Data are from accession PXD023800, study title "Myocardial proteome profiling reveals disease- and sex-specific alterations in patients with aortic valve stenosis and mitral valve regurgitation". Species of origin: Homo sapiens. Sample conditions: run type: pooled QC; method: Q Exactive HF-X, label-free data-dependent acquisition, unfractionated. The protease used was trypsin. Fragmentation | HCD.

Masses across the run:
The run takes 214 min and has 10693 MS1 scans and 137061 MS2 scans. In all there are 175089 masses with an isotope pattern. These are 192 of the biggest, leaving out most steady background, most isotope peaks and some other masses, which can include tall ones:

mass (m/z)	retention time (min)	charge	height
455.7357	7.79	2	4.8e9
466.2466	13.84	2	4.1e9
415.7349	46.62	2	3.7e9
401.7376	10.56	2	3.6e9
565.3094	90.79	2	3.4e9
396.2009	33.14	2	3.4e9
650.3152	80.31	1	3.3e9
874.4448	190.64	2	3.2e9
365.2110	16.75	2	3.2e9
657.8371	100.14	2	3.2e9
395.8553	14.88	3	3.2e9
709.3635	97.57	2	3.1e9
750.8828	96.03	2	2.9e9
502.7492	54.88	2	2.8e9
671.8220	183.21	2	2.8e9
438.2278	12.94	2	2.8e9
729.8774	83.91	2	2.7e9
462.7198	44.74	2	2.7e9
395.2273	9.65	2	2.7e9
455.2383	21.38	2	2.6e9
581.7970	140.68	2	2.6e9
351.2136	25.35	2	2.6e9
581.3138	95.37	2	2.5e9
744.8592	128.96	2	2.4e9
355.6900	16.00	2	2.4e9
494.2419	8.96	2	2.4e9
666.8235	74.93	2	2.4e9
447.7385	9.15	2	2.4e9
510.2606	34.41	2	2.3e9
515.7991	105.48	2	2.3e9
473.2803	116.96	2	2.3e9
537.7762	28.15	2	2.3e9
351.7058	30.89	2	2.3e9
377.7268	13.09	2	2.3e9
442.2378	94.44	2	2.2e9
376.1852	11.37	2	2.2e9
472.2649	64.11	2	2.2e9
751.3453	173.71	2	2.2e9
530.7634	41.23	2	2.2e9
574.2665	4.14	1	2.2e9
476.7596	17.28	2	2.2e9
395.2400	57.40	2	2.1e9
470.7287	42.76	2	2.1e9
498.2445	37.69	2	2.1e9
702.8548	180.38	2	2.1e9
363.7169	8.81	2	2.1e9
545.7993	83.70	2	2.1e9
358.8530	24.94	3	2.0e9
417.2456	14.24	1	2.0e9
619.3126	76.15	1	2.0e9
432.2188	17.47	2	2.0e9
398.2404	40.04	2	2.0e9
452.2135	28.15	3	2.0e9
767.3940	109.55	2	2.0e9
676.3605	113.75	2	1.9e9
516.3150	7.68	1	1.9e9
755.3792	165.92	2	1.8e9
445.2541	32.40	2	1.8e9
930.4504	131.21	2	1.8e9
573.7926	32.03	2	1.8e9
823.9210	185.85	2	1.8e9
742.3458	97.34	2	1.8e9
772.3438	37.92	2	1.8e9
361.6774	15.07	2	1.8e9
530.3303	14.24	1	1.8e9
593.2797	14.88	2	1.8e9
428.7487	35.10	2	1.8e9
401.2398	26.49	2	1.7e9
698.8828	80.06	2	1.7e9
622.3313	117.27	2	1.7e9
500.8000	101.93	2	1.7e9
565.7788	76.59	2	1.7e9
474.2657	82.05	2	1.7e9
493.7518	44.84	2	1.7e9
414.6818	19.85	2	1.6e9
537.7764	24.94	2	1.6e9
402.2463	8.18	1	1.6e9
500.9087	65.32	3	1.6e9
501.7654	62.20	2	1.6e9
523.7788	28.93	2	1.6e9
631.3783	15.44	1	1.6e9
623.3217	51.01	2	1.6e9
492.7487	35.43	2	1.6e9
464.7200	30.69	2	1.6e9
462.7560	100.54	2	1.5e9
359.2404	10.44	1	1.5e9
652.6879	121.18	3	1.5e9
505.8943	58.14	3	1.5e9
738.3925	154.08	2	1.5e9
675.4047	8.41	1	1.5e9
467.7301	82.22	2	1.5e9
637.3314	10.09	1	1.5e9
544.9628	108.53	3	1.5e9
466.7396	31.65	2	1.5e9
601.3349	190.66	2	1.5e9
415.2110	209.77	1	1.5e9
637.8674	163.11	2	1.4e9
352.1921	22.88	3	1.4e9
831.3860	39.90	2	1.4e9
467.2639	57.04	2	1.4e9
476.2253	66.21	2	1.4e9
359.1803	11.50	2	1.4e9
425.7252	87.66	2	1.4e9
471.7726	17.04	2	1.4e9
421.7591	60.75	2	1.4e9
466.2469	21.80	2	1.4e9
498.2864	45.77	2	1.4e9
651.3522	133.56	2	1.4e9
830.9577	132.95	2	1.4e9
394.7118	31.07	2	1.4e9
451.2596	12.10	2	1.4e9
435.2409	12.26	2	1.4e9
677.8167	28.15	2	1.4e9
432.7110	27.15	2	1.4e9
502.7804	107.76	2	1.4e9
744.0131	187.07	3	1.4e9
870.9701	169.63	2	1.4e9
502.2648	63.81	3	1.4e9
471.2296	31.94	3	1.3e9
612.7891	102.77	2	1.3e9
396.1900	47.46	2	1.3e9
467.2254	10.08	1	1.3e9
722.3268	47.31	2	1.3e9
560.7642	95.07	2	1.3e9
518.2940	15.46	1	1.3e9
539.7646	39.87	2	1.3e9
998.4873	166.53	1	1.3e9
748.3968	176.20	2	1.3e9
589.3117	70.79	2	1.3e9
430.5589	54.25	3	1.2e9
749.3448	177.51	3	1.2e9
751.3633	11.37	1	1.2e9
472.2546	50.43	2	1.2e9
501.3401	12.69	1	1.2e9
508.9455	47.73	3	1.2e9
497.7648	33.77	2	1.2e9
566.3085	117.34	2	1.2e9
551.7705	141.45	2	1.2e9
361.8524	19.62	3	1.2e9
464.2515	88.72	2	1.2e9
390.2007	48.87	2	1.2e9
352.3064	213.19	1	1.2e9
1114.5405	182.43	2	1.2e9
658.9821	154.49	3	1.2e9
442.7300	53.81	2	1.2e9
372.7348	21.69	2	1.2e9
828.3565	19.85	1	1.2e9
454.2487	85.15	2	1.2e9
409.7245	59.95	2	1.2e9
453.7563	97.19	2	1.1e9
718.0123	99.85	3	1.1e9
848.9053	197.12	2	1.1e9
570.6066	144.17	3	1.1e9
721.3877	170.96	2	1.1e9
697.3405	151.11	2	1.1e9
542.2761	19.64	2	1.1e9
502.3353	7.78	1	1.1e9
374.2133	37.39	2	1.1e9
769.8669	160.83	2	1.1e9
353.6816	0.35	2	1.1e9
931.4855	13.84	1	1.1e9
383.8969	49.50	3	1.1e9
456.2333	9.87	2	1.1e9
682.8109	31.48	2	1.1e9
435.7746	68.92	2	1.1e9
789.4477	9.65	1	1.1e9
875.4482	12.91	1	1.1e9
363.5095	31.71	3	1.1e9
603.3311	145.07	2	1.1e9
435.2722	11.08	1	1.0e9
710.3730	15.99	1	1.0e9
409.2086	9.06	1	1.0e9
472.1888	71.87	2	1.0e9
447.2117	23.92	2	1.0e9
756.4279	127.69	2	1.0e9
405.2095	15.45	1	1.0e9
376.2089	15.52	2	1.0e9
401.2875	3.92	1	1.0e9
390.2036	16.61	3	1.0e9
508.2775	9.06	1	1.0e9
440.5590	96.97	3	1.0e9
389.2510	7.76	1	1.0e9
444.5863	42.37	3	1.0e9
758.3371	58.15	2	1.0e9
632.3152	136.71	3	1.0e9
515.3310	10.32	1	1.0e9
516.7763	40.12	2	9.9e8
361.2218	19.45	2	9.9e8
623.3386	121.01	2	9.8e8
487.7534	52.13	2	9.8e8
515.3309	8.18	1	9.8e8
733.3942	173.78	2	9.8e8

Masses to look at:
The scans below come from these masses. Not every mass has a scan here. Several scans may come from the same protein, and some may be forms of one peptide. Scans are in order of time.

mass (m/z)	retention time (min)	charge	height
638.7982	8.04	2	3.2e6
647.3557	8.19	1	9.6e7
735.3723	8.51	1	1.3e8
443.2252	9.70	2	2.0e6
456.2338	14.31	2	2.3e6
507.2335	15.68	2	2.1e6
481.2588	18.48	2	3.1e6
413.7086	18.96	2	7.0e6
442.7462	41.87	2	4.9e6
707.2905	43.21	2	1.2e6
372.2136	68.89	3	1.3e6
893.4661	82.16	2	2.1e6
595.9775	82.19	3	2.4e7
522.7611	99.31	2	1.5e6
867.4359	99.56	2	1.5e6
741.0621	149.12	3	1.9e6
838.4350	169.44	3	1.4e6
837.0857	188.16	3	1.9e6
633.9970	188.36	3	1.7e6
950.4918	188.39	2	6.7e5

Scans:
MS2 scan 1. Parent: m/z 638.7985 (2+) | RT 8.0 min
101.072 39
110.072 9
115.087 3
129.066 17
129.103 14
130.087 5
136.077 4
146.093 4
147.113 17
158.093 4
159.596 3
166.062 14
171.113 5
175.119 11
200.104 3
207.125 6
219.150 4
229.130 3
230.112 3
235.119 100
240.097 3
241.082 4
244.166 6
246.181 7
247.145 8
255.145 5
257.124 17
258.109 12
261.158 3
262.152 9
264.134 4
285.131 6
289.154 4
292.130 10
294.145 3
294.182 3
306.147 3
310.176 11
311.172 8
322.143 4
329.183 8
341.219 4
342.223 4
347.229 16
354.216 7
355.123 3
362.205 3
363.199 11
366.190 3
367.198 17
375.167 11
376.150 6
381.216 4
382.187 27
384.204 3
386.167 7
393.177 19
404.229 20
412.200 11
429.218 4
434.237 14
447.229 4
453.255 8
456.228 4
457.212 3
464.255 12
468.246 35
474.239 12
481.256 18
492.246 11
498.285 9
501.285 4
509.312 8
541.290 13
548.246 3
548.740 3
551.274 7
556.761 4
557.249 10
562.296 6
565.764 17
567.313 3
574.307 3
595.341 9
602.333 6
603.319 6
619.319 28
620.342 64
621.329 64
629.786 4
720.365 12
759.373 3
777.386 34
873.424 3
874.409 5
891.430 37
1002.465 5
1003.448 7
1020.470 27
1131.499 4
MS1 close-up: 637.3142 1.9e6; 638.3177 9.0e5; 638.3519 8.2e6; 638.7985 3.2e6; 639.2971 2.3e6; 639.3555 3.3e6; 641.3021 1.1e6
Proposed peptide: GAQENGTGQATSR [very high, 99%]
From: Hematopoietic progenitor cell antigen CD34 (CD34, P28906)
Marked peaks: 101.072 a2; 129.066 b2; 158.093 y1-NH3; 175.119 y1; 229.130 a3; 240.097 b3-NH3; 257.124 b3; 262.152 y2; 363.199 y3; 386.167 b4; 434.237 y4; 562.296 y5; 565.764 y11-H2O^2; 619.319 y6; 720.365 y7; 759.373 y8-H2O; 777.386 y8; 873.424 y9-H2O; 874.409 y9-NH3; 891.430 y9; 1002.465 y10-H2O; 1003.448 y10-NH3; 1020.470 y10; 1131.499 y11-NH3

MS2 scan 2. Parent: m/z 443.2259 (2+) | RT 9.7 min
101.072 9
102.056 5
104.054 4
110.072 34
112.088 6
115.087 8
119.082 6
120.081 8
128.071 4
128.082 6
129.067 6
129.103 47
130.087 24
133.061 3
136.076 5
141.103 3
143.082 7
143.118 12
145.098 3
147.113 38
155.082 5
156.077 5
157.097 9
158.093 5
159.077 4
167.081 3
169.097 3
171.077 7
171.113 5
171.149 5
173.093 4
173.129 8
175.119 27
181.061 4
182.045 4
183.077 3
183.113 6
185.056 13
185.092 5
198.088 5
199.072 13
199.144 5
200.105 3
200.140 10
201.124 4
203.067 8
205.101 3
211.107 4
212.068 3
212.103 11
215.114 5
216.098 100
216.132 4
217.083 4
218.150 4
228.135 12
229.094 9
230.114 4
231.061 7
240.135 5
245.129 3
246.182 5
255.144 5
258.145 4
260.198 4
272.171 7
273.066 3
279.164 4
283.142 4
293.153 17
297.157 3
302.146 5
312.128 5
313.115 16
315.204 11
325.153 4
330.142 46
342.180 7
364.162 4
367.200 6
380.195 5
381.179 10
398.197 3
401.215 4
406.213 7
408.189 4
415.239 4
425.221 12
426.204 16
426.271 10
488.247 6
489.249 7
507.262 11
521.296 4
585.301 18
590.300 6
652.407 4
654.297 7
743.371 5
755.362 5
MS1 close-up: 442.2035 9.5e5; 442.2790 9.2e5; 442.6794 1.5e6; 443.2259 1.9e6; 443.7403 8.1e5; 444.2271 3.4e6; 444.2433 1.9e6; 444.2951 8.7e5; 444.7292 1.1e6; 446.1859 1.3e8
Proposed peptide: AASAPPTDR [high, 90%]
From: Proline-rich basic protein 1 (PROB1, E7EW31)
Marked peaks: 112.088 Imm-R-NH3; 115.087 a2; 143.082 b2; 158.093 y1-NH3; 175.119 y1; 212.103 b3-H2O; 230.114 b3; 283.142 b4-H2O; 293.153 y5^2; 380.195 b5-H2O; 488.247 y4; 585.301 y5; 743.371 y7

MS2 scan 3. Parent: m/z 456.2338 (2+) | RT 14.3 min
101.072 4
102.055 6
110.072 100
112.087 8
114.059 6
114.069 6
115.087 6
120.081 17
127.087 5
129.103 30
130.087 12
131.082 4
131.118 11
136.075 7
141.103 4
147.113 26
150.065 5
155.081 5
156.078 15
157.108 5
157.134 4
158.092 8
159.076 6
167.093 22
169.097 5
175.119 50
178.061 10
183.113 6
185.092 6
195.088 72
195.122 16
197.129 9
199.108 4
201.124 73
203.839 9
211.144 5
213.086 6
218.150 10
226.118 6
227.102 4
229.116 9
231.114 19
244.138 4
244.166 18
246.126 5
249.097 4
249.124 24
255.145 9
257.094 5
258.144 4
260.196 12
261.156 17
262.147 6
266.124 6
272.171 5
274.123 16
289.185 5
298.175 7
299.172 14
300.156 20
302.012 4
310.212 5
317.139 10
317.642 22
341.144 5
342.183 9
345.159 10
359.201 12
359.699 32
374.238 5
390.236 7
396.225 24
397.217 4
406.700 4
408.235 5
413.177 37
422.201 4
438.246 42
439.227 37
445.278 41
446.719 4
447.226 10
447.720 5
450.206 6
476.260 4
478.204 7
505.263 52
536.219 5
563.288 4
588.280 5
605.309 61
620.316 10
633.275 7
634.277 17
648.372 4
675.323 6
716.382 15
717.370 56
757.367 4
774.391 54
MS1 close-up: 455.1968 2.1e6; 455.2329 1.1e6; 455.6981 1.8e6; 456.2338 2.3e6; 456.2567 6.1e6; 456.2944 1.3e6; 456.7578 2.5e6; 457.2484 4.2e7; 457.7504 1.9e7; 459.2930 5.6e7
Proposed peptide: HGPGSGFPR [high, 90%]
From: Proline-rich basic protein 1 (PROB1, E7EW31)
Marked peaks: 110.072 Imm-H; 112.087 Imm-R-NH3; 120.081 Imm-F; 157.108 y1-H2O; 158.092 y1-NH3; 167.093 a2; 175.119 y1; 195.088 b2; 255.145 y2-NH3; 272.171 y2; 447.226 precursor-H2O^2; 447.720 precursor-NH3^2; 476.260 y4; 563.288 y5; 620.316 y6; 717.370 y7; 757.367 y8-NH3; 774.391 y8

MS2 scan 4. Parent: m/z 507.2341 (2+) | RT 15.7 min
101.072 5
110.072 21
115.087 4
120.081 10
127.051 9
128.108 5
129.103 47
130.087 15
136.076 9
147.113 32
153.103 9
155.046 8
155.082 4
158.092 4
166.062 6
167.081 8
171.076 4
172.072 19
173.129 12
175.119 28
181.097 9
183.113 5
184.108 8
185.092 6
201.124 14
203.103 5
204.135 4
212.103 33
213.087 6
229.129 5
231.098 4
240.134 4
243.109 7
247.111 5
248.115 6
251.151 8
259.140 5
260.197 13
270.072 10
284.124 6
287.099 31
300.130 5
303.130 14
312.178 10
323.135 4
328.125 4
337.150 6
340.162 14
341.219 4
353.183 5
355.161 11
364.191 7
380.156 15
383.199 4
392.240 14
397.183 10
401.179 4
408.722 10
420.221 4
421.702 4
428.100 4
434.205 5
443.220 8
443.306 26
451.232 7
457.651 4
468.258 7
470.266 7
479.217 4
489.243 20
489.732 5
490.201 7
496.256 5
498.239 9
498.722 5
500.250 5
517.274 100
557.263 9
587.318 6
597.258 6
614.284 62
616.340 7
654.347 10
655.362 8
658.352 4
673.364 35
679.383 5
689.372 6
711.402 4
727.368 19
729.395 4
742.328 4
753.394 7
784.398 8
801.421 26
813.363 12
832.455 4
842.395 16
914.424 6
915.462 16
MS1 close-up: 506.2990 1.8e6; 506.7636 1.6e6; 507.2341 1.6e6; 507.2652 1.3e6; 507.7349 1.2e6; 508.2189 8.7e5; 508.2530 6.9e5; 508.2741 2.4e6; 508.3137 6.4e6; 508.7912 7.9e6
Proposed peptide: GNDLGNMHR [very high, 99%]
From: Translation initiation factor IF-3, mitochondrial (MTIF3, Q9H2K0)
Marked peaks: 110.072 Imm-H; 155.046 b2-NH3; 158.092 y1-NH3; 172.072 b2; 175.119 y1; 270.072 b3-NH3; 287.099 b3; 312.178 y2; 364.191 y6^2; 421.702 y7^2; 443.220 y3; 498.722 precursor-NH3^2; 557.263 y4; 597.258 y5-NH3; 614.284 y5; 727.368 y6; 842.395 y7
Apparently also in the isolation window: DPAAAPATGNK, charge 2, m/z 506.76; its peaks: 147.113 y1; 213.087 b2; 284.124 b3; 355.161 b4; 587.318 y6; 658.352 y7; 729.395 y8

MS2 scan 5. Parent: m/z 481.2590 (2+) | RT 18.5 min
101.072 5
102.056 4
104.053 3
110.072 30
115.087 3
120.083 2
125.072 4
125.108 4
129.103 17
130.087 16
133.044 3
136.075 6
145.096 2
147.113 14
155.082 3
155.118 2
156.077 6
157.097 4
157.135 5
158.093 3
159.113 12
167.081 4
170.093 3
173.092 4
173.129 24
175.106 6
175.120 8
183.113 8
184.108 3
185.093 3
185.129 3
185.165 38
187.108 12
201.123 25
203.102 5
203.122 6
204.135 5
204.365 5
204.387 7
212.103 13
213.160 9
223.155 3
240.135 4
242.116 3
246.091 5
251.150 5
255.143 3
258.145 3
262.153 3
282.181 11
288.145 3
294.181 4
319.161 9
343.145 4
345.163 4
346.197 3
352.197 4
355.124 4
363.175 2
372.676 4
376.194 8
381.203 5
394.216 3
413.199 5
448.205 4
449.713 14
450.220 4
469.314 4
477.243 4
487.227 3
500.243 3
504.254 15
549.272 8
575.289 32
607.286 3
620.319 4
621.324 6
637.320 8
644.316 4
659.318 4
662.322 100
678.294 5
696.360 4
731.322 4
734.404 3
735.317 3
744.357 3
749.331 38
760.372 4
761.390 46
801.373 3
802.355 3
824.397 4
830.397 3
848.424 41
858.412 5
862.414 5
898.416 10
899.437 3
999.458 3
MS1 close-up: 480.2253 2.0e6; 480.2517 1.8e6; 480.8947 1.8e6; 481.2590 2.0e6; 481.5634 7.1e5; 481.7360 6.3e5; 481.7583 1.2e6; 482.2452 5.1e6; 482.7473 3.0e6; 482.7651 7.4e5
Proposed peptide: LSVSAQNSR [very high, 99%]
From: Proline-rich basic protein 1 (PROB1, E7EW31)
Marked peaks: 101.072 Imm-Q; 158.093 y1-NH3; 159.113 int SV-CO; 173.129 a2; 175.120 y1; 183.113 b2-H2O; 187.108 int SV; 201.123 b2; 240.135 int VSA-H2O; 258.145 int VSA; 262.153 y2; 282.181 b3-H2O; 288.145 y5^2; 376.194 y3; 381.203 y7^2; 487.227 y4-NH3; 504.254 y4; 575.289 y5; 644.316 y6-H2O; 662.322 y6; 744.357 y7-NH3; 761.390 y7; 848.424 y8

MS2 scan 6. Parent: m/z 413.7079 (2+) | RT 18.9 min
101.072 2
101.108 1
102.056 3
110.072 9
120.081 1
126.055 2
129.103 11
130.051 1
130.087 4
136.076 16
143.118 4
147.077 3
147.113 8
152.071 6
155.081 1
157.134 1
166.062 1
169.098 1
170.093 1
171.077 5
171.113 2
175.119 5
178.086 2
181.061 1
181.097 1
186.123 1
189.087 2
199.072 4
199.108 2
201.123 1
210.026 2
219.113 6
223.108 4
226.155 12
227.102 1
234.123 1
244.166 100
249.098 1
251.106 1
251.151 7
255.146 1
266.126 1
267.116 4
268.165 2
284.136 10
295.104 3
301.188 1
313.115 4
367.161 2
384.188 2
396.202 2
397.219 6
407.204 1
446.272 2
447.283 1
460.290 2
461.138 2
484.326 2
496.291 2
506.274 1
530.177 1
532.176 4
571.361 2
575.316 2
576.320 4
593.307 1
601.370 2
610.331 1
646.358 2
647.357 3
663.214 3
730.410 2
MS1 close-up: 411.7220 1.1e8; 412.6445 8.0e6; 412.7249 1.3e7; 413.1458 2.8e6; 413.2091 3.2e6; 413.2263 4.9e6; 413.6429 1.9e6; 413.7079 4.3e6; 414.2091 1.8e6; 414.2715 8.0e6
Proposed peptide: ESNVLHQ [high, 90%]
From: Translation initiation factor IF-3, mitochondrial (MTIF3, Q9H2K0)
Marked peaks: 101.072 Imm-Q; 102.056 a1; 110.072 Imm-H; 130.051 y1-NH3; 147.077 y1; 189.087 a2; 199.072 b2-H2O; 266.126 y2-H2O; 284.136 y2; 313.115 b3-H2O; 397.219 y3; 496.291 y4; 593.307 y5-NH3; 610.331 y5

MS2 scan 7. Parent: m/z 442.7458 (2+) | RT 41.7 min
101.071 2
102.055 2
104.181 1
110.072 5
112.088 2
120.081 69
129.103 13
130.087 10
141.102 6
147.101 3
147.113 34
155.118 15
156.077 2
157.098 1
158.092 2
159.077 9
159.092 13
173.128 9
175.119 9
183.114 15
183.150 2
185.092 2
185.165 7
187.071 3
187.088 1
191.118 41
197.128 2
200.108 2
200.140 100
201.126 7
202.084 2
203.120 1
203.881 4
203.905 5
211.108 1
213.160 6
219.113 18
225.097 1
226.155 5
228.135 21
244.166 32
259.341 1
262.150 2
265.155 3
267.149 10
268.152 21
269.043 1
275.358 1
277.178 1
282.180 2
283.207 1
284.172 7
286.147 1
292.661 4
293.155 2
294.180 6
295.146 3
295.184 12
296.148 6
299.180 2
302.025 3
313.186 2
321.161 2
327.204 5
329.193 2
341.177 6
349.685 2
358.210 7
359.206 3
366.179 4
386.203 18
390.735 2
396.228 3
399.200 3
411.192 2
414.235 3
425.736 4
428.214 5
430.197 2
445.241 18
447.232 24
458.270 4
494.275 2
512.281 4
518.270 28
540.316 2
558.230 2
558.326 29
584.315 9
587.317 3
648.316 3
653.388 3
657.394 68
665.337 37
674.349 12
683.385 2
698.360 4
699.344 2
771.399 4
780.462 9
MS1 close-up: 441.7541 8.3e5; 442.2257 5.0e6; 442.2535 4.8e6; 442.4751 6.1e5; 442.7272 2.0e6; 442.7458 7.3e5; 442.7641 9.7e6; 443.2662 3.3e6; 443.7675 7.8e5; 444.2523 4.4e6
Proposed peptide: IPSEVPSR [high, 90%]
From: Proline-rich basic protein 1 (PROB1, E7EW31)
Marked peaks: 102.055 Imm-E; 112.088 Imm-R-NH3; 158.092 y1-NH3; 175.119 y1; 183.150 a2; 262.150 y2; 359.206 y3; 386.203 y7^2; 458.270 y4; 587.317 y5; 674.349 y6; 771.399 y7

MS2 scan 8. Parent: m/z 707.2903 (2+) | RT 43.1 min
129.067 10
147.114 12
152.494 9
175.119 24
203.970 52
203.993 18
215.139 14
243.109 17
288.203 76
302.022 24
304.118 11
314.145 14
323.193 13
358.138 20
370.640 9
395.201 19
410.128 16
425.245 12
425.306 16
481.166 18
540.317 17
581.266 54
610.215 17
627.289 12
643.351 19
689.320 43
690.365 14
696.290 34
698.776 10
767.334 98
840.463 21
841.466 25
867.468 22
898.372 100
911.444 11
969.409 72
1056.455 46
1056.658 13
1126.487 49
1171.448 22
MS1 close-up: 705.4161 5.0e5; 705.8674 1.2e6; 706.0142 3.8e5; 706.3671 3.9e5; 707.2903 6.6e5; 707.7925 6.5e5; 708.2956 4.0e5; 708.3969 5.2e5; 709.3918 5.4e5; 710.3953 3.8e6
Proposed peptide: AGNDSAMADGEGYR [very high, 99%]
From: Acyl-coenzyme A thioesterase 11 (ACOT11, Q8WXI4)
Marked peaks: 129.067 b2; 175.119 y1; 243.109 b3; 358.138 b4; 395.201 y3; 581.266 y5; 696.290 y6; 698.776 precursor-NH3^2; 767.334 y7; 898.372 y8; 969.409 y9; 1056.455 y10; 1171.448 y11

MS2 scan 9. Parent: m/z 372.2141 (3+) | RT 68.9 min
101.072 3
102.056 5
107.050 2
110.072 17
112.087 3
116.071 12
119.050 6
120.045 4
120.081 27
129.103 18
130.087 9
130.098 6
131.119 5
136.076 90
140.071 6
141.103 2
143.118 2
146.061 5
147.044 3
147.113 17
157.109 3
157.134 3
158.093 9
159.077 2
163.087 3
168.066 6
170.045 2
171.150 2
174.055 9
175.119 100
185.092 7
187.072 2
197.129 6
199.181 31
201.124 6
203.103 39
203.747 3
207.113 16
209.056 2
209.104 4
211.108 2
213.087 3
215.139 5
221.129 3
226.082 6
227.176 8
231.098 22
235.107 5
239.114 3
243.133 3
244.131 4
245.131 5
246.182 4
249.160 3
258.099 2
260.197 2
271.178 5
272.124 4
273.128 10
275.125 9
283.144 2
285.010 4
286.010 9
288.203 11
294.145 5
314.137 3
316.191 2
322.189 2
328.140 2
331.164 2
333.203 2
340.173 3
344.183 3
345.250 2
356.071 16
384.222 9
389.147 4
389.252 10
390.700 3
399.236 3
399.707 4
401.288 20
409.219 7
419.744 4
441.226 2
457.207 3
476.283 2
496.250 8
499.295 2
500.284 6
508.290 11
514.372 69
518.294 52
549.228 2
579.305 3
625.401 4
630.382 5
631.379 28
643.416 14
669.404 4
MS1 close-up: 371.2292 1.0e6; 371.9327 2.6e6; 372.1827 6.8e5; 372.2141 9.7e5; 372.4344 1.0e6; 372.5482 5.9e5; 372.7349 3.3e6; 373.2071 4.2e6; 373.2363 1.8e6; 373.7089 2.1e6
Proposed peptide: YLAHLEQLK [very high, 99%]
From: Guanylate-binding protein 2 (GBP2, P32456)
Marked peaks: 101.072 Imm-Q; 102.056 Imm-E; 110.072 Imm-H; 129.103 y1-H2O; 130.087 y1-NH3; 136.076 Imm-Y; 147.113 y1; 243.133 b4^2; 249.160 a2; 260.197 y2; 384.222 y6^2; 419.744 y7^2; 476.283 y8^2; 499.295 y4-H2O; 630.382 y5

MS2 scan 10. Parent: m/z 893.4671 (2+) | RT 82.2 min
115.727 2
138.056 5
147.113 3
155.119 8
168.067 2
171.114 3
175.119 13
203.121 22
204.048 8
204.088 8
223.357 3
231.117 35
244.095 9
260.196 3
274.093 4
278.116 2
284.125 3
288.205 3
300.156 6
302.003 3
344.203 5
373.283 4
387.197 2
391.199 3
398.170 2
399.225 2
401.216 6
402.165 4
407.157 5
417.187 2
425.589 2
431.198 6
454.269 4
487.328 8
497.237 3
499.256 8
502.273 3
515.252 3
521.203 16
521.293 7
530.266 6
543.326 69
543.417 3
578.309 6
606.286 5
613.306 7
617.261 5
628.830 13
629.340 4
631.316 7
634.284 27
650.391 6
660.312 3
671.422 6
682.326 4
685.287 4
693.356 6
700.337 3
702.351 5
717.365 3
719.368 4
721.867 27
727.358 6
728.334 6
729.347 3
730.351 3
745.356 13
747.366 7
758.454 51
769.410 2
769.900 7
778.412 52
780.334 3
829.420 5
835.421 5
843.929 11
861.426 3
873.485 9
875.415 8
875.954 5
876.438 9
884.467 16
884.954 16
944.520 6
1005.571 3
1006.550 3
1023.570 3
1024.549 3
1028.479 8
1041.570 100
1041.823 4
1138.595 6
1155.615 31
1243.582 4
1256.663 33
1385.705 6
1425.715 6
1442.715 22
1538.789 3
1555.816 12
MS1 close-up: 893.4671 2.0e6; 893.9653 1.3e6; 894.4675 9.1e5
Proposed peptide: VMLGETNPADSKPGTIR [very high, 99%]
From: Nucleoside diphosphate kinase B (NME2, P22392) (or a close relative)
Marked peaks: 171.114 int LG; 175.119 y1; 203.121 a2; 231.117 b2; 284.125 int PAD; 288.205 y2; 300.156 int LGE; 344.203 b3; 398.170 int NPAD; 402.165 int GETN; 431.198 int MLGE; 499.256 int PADSK; 502.273 a5; 521.293 y10^2; 530.266 b5; 543.326 y5; 578.309 y11^2; 613.306 b6-H2O; 628.830 y12^2; 631.316 b6; 671.422 y6; 693.356 y13^2; 717.365 a7; 721.867 y14^2; 728.334 b7-NH3; 745.356 b7; 758.454 y7; 769.410 y15-H2O^2; 769.900 y15-NH3^2; 778.412 y15^2; 835.421 y16-NH3^2; 843.929 y16^2; 873.485 y8; 884.467 precursor-H2O^2; 884.954 precursor-NH3^2; 944.520 y9; 1023.570 y10-H2O; 1024.549 y10-NH3; 1028.479 b10; 1041.570 y10; 1138.595 y11-NH3; 1155.615 y11; 1256.663 y12; 1385.705 y13; 1425.715 y14-NH3; 1442.715 y14; 1538.789 y15-NH3; 1555.816 y15

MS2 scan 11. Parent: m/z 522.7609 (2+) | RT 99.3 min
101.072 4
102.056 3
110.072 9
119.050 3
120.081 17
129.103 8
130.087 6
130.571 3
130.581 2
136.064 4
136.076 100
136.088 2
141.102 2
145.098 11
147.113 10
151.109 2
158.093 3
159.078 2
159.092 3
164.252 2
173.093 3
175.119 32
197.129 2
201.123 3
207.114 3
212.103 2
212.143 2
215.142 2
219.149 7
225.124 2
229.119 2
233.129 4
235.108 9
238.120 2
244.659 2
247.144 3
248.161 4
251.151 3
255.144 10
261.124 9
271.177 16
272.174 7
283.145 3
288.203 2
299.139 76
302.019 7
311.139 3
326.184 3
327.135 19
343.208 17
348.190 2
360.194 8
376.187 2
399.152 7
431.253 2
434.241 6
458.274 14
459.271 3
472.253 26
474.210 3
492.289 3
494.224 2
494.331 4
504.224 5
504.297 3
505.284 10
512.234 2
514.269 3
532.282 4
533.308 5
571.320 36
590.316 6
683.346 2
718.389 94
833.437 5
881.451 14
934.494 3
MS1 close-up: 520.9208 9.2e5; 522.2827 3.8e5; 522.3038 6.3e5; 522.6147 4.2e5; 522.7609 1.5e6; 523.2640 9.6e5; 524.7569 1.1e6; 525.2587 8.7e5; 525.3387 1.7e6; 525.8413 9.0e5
Proposed peptide: YYFVEAPR [very high, 99%]
From: Proline-rich basic protein 1 (PROB1, E7EW31)
Marked peaks: 102.056 Imm-E; 120.081 Imm-F; 136.076 Imm-Y; 158.093 y1-NH3; 175.119 y1; 201.123 int VE-CO; 219.149 int FV-CO; 229.119 int VE; 247.144 int FV; 255.144 y2-NH3; 272.174 y2; 283.145 int YF-CO; 299.139 a2; 311.139 int YF; 326.184 y3-NH3; 327.135 b2; 343.208 y3; 376.187 int FVE; 472.253 y4; 474.210 b3; 571.320 y5; 718.389 y6; 881.451 y7

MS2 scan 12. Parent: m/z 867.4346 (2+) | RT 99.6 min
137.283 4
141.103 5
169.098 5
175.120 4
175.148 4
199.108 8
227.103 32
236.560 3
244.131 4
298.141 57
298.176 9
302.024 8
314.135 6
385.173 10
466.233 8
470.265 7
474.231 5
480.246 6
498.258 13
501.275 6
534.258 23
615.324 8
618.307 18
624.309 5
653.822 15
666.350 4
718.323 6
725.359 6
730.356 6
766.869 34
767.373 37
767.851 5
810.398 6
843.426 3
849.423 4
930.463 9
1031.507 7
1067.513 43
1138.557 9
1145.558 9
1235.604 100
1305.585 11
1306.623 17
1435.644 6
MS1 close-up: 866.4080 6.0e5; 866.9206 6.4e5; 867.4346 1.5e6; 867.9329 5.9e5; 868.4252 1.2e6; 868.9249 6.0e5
Proposed peptide: LSPEAPAPSSATFGSTGR at M+1 [very high, 99%]
From: Proline-rich basic protein 1 (PROB1, E7EW31)
Marked peaks: 141.103 int AP-CO; 169.098 int AP; 175.120 y1; 199.108 int PE-CO; 227.103 int PE; 298.141 int PEA; 298.176 b3; 314.135 int SPE; 385.173 int SPEA; 466.233 int PEAPA; 470.265 a5; 480.246 b5-H2O; 498.258 b5; 534.258 y11^2; 618.307 y13^2; 624.309 y6; 653.822 y14^2; 666.350 b7; 725.359 y7; 766.869 y16^2; 767.373 y16^2+i; 810.398 y17^2; 1067.513 y11; 1138.557 y12; 1235.604 y13; 1306.623 y14

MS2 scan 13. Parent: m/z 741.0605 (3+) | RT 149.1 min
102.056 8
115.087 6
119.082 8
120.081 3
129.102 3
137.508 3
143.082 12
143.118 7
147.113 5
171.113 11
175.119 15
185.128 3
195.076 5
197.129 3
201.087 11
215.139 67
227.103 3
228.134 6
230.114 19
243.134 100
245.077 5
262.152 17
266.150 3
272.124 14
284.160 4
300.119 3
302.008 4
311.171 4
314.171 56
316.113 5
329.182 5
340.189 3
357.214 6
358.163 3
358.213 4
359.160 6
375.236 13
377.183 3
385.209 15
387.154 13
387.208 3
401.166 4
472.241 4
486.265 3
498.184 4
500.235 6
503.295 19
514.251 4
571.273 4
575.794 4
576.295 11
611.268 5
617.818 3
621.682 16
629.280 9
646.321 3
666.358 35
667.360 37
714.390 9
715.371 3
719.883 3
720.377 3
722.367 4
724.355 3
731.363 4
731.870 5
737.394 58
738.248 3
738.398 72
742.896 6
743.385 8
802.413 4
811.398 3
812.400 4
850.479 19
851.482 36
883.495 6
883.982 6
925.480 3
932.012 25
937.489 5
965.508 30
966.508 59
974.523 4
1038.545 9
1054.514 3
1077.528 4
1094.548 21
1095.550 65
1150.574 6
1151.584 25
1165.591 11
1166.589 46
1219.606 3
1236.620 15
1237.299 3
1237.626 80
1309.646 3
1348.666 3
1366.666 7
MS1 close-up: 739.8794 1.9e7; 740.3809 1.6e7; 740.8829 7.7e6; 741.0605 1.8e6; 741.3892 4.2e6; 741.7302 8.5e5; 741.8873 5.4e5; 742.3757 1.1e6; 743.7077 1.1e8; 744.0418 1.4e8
Proposed peptide: TQEPPALGPPAPAHYTSVFIK [high, 90%]
From: Proline-rich basic protein 1 (PROB1, E7EW31)
Marked peaks: 102.056 Imm-E; 120.081 Imm-F; 129.102 y1-H2O; 147.113 y1; 230.114 b2; 359.160 b3; 621.682 y18^3; 714.390 y13^2; 737.394 b7; 742.896 y14^2; 883.495 y17^2; 932.012 y18^2

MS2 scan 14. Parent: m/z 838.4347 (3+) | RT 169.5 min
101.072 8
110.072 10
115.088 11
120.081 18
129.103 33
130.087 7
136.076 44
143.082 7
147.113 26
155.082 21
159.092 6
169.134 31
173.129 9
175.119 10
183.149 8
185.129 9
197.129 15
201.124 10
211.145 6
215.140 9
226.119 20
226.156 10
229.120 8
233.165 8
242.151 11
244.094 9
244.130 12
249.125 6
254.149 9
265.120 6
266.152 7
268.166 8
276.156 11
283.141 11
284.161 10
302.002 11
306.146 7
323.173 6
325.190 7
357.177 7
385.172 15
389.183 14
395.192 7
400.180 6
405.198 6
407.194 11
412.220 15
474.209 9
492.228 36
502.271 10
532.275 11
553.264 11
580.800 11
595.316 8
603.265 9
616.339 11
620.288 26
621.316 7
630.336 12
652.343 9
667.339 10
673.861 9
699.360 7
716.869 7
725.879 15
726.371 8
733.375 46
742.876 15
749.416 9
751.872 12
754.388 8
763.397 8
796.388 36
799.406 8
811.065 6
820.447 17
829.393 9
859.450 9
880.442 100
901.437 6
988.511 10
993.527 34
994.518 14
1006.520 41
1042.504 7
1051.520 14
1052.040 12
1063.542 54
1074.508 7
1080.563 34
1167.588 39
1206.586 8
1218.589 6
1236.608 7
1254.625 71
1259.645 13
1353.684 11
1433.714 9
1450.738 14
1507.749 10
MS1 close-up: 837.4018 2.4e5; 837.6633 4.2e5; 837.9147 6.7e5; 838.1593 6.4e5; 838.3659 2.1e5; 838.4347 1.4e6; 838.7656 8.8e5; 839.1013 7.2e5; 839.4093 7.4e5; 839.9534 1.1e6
Proposed peptide: DKPAPGTEPLGPVSSSIFLQSEEK [very high, 99%]
From: Proline-rich basic protein 1 (PROB1, E7EW31)
Marked peaks: 101.072 Imm-Q; 120.081 Imm-F; 129.103 y1-H2O; 130.087 y1-NH3; 147.113 y1; 155.082 int PG; 169.134 int PV-CO; 173.129 int SI-CO; 183.149 int PL-CO; 197.129 int PV; 201.124 int SI; 211.145 int PL; 226.119 b2-H2O; 226.156 int KP; 242.151 int LQ; 244.130 b2; 254.149 int GPV; 266.152 int PAP; 268.166 int PLG; 276.156 y2; 284.161 int PVS; 323.173 b3-H2O; 385.172 int PGTE; 395.192 b4-NH3; 405.198 y3; 412.220 b4; 492.228 y4; 532.275 b11^2; 553.264 int PAPGTE; 580.800 b12^2; 603.265 y5-NH3; 620.288 y5; 630.336 b13^2; 667.339 b7; 673.861 b14^2; 716.869 y13-H2O^2; 725.879 y13^2; 733.375 y6; 751.872 b16-H2O^2; 754.388 y14^2; 796.388 b8; 859.450 y16^2; 880.442 y7; 988.511 b10-H2O; 993.527 y8; 1006.520 b10; 1051.520 y20^2; 1063.542 b11; 1080.563 y9; 1167.588 y10; 1236.608 y11-H2O; 1254.625 y11; 1259.645 b13; 1353.684 y12; 1433.714 b15; 1450.738 y13; 1507.749 y14

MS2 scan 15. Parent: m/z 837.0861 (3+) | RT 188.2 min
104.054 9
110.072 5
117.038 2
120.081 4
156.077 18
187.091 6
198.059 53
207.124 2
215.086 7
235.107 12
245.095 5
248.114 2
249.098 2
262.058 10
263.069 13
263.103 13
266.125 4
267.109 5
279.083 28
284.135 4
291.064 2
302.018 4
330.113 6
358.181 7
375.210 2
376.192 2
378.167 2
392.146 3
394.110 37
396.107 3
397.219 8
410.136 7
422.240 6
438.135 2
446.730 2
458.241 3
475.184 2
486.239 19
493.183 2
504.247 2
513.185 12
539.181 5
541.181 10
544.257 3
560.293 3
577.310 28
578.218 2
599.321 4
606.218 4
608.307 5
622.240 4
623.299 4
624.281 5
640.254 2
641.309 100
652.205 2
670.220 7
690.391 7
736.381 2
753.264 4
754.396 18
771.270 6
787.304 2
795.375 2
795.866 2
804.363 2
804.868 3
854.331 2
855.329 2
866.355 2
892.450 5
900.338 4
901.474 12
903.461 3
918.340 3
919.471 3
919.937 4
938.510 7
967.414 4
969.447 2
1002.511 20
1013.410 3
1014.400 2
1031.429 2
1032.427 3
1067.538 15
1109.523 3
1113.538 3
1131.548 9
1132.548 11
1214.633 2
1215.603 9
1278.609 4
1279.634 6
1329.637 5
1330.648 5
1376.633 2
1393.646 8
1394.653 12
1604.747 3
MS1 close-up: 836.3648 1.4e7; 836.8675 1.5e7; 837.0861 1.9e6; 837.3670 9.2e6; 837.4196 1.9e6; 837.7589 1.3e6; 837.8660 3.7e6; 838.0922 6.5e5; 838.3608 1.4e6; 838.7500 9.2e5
Proposed peptide: DFLPVVPHPYEPPEPSFDTVAR [high, 90%]
From: Proline-rich basic protein 1 (PROB1, E7EW31)
Marked peaks: 110.072 Imm-H; 120.081 Imm-F; 235.107 a2; 245.095 b2-H2O; 263.103 b2; 358.181 b3-H2O; 376.192 b3; 446.730 y8^2; 608.307 y11^2; 892.450 y8; 919.937 y16^2; 1067.538 y19^2; 1132.548 b20^2; 1215.603 y11; 1604.747 y14

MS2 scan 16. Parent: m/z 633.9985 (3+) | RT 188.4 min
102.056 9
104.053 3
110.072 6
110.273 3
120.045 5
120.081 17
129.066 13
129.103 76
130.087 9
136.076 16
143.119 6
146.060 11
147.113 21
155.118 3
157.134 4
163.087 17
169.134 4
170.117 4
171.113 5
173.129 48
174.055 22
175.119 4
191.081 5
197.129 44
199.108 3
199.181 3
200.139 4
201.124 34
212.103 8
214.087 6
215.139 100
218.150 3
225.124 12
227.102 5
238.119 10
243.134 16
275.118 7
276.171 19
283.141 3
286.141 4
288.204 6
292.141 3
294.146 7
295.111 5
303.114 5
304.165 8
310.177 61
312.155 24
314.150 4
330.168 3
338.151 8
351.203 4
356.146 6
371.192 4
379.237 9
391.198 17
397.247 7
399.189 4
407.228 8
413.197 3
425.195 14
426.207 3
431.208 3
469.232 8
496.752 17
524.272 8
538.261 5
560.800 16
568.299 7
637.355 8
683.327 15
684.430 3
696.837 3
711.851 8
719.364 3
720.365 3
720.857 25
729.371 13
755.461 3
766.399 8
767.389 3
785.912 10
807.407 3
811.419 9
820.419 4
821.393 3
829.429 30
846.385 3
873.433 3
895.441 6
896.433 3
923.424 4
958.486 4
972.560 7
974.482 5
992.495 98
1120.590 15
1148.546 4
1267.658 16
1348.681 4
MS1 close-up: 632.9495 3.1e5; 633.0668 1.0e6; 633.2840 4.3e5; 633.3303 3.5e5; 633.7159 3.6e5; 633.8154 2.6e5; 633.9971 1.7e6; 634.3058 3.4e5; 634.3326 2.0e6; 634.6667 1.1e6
Proposed peptide: EISLW(+3.99)FKPEELVDYK [high, 90%]
From: Nucleoside diphosphate kinase B (NME2, P22392)
Marked peaks: 102.056 a1; 120.081 Imm-F; 129.103 y1-H2O; 130.087 y1-NH3; 136.076 Imm-Y; 147.113 y1; 173.129 int IS-CO; 199.108 int PE-CO; 201.124 int IS; 215.139 a2; 225.124 b2-H2O; 227.102 int PE; 243.134 b2; 276.171 int FK; 304.165 int LW(+3.99); 310.177 y2; 312.155 b3-H2O; 330.168 b3; 338.151 int W(+3.99)F; 356.146 int PEE; 391.198 int SLW(+3.99); 469.232 int PEEL; 496.752 y8^2; 524.272 y4; 560.800 y9^2; 568.299 int PEELV; 637.355 y5; 683.327 int PEELVD; 720.365 y11-H2O^2; 720.857 y11-NH3^2; 729.371 y11^2; 766.399 y6; 785.912 y12^2; 820.419 y13-H2O^2; 829.429 y13^2; 895.441 y7; 974.482 y8-H2O; 992.495 y8; 1120.590 y9; 1267.658 y10

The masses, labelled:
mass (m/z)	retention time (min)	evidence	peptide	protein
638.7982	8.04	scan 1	GAQENGTGQATSR	CD34
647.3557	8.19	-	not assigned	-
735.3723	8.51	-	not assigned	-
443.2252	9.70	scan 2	AASAPPTDR	PROB1
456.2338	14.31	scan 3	HGPGSGFPR	PROB1
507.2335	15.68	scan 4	GNDLGNMHR	MTIF3
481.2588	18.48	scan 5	LSVSAQNSR	PROB1
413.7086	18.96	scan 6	ESNVLHQ	MTIF3
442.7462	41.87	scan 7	IPSEVPSR	PROB1
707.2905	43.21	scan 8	AGNDSAMADGEGYR	ACOT11
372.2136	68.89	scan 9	YLAHLEQLK	GBP2
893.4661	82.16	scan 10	VMLGETNPADSKPGTIR	NME2 (or a close relative)
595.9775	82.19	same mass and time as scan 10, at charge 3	VMLGETNPADSKPGTIR	NME2 (or a close relative)
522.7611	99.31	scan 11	YYFVEAPR	PROB1
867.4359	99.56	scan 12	LSPEAPAPSSATFGSTGR at M+1	PROB1
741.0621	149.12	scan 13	TQEPPALGPPAPAHYTSVFIK	PROB1
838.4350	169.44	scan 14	DKPAPGTEPLGPVSSSIFLQSEEK	PROB1
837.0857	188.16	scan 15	DFLPVVPHPYEPPEPSFDTVAR	PROB1
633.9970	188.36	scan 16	EISLW(+3.99)FKPEELVDYK	NME2
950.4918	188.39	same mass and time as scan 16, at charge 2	EISLW(+3.99)FKPEELVDYK	NME2

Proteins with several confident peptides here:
- Scans 2, 3, 5, 7, 11, 12, 13, 14 and 15: 9 peptides of Proline-rich basic protein 1 (PROB1, E7EW31). These scans cover residues 71-79, 82-90, 259-276, 326-349, 379-386, 665-707, 853-861 and 891-898 of its 1015 residues.
- Scans 4 and 6: 2 peptides of Translation initiation factor IF-3, mitochondrial (MTIF3, Q9H2K0). These scans cover residues 94-102 and 272-278 of its 278 residues.
- Scans 10 and 16: 2 peptides of Nucleoside diphosphate kinase B (NME2, P22392). These scans cover residues 89-105 and 129-143 of its 152 residues. 1 of the peptides could also come from a close relative.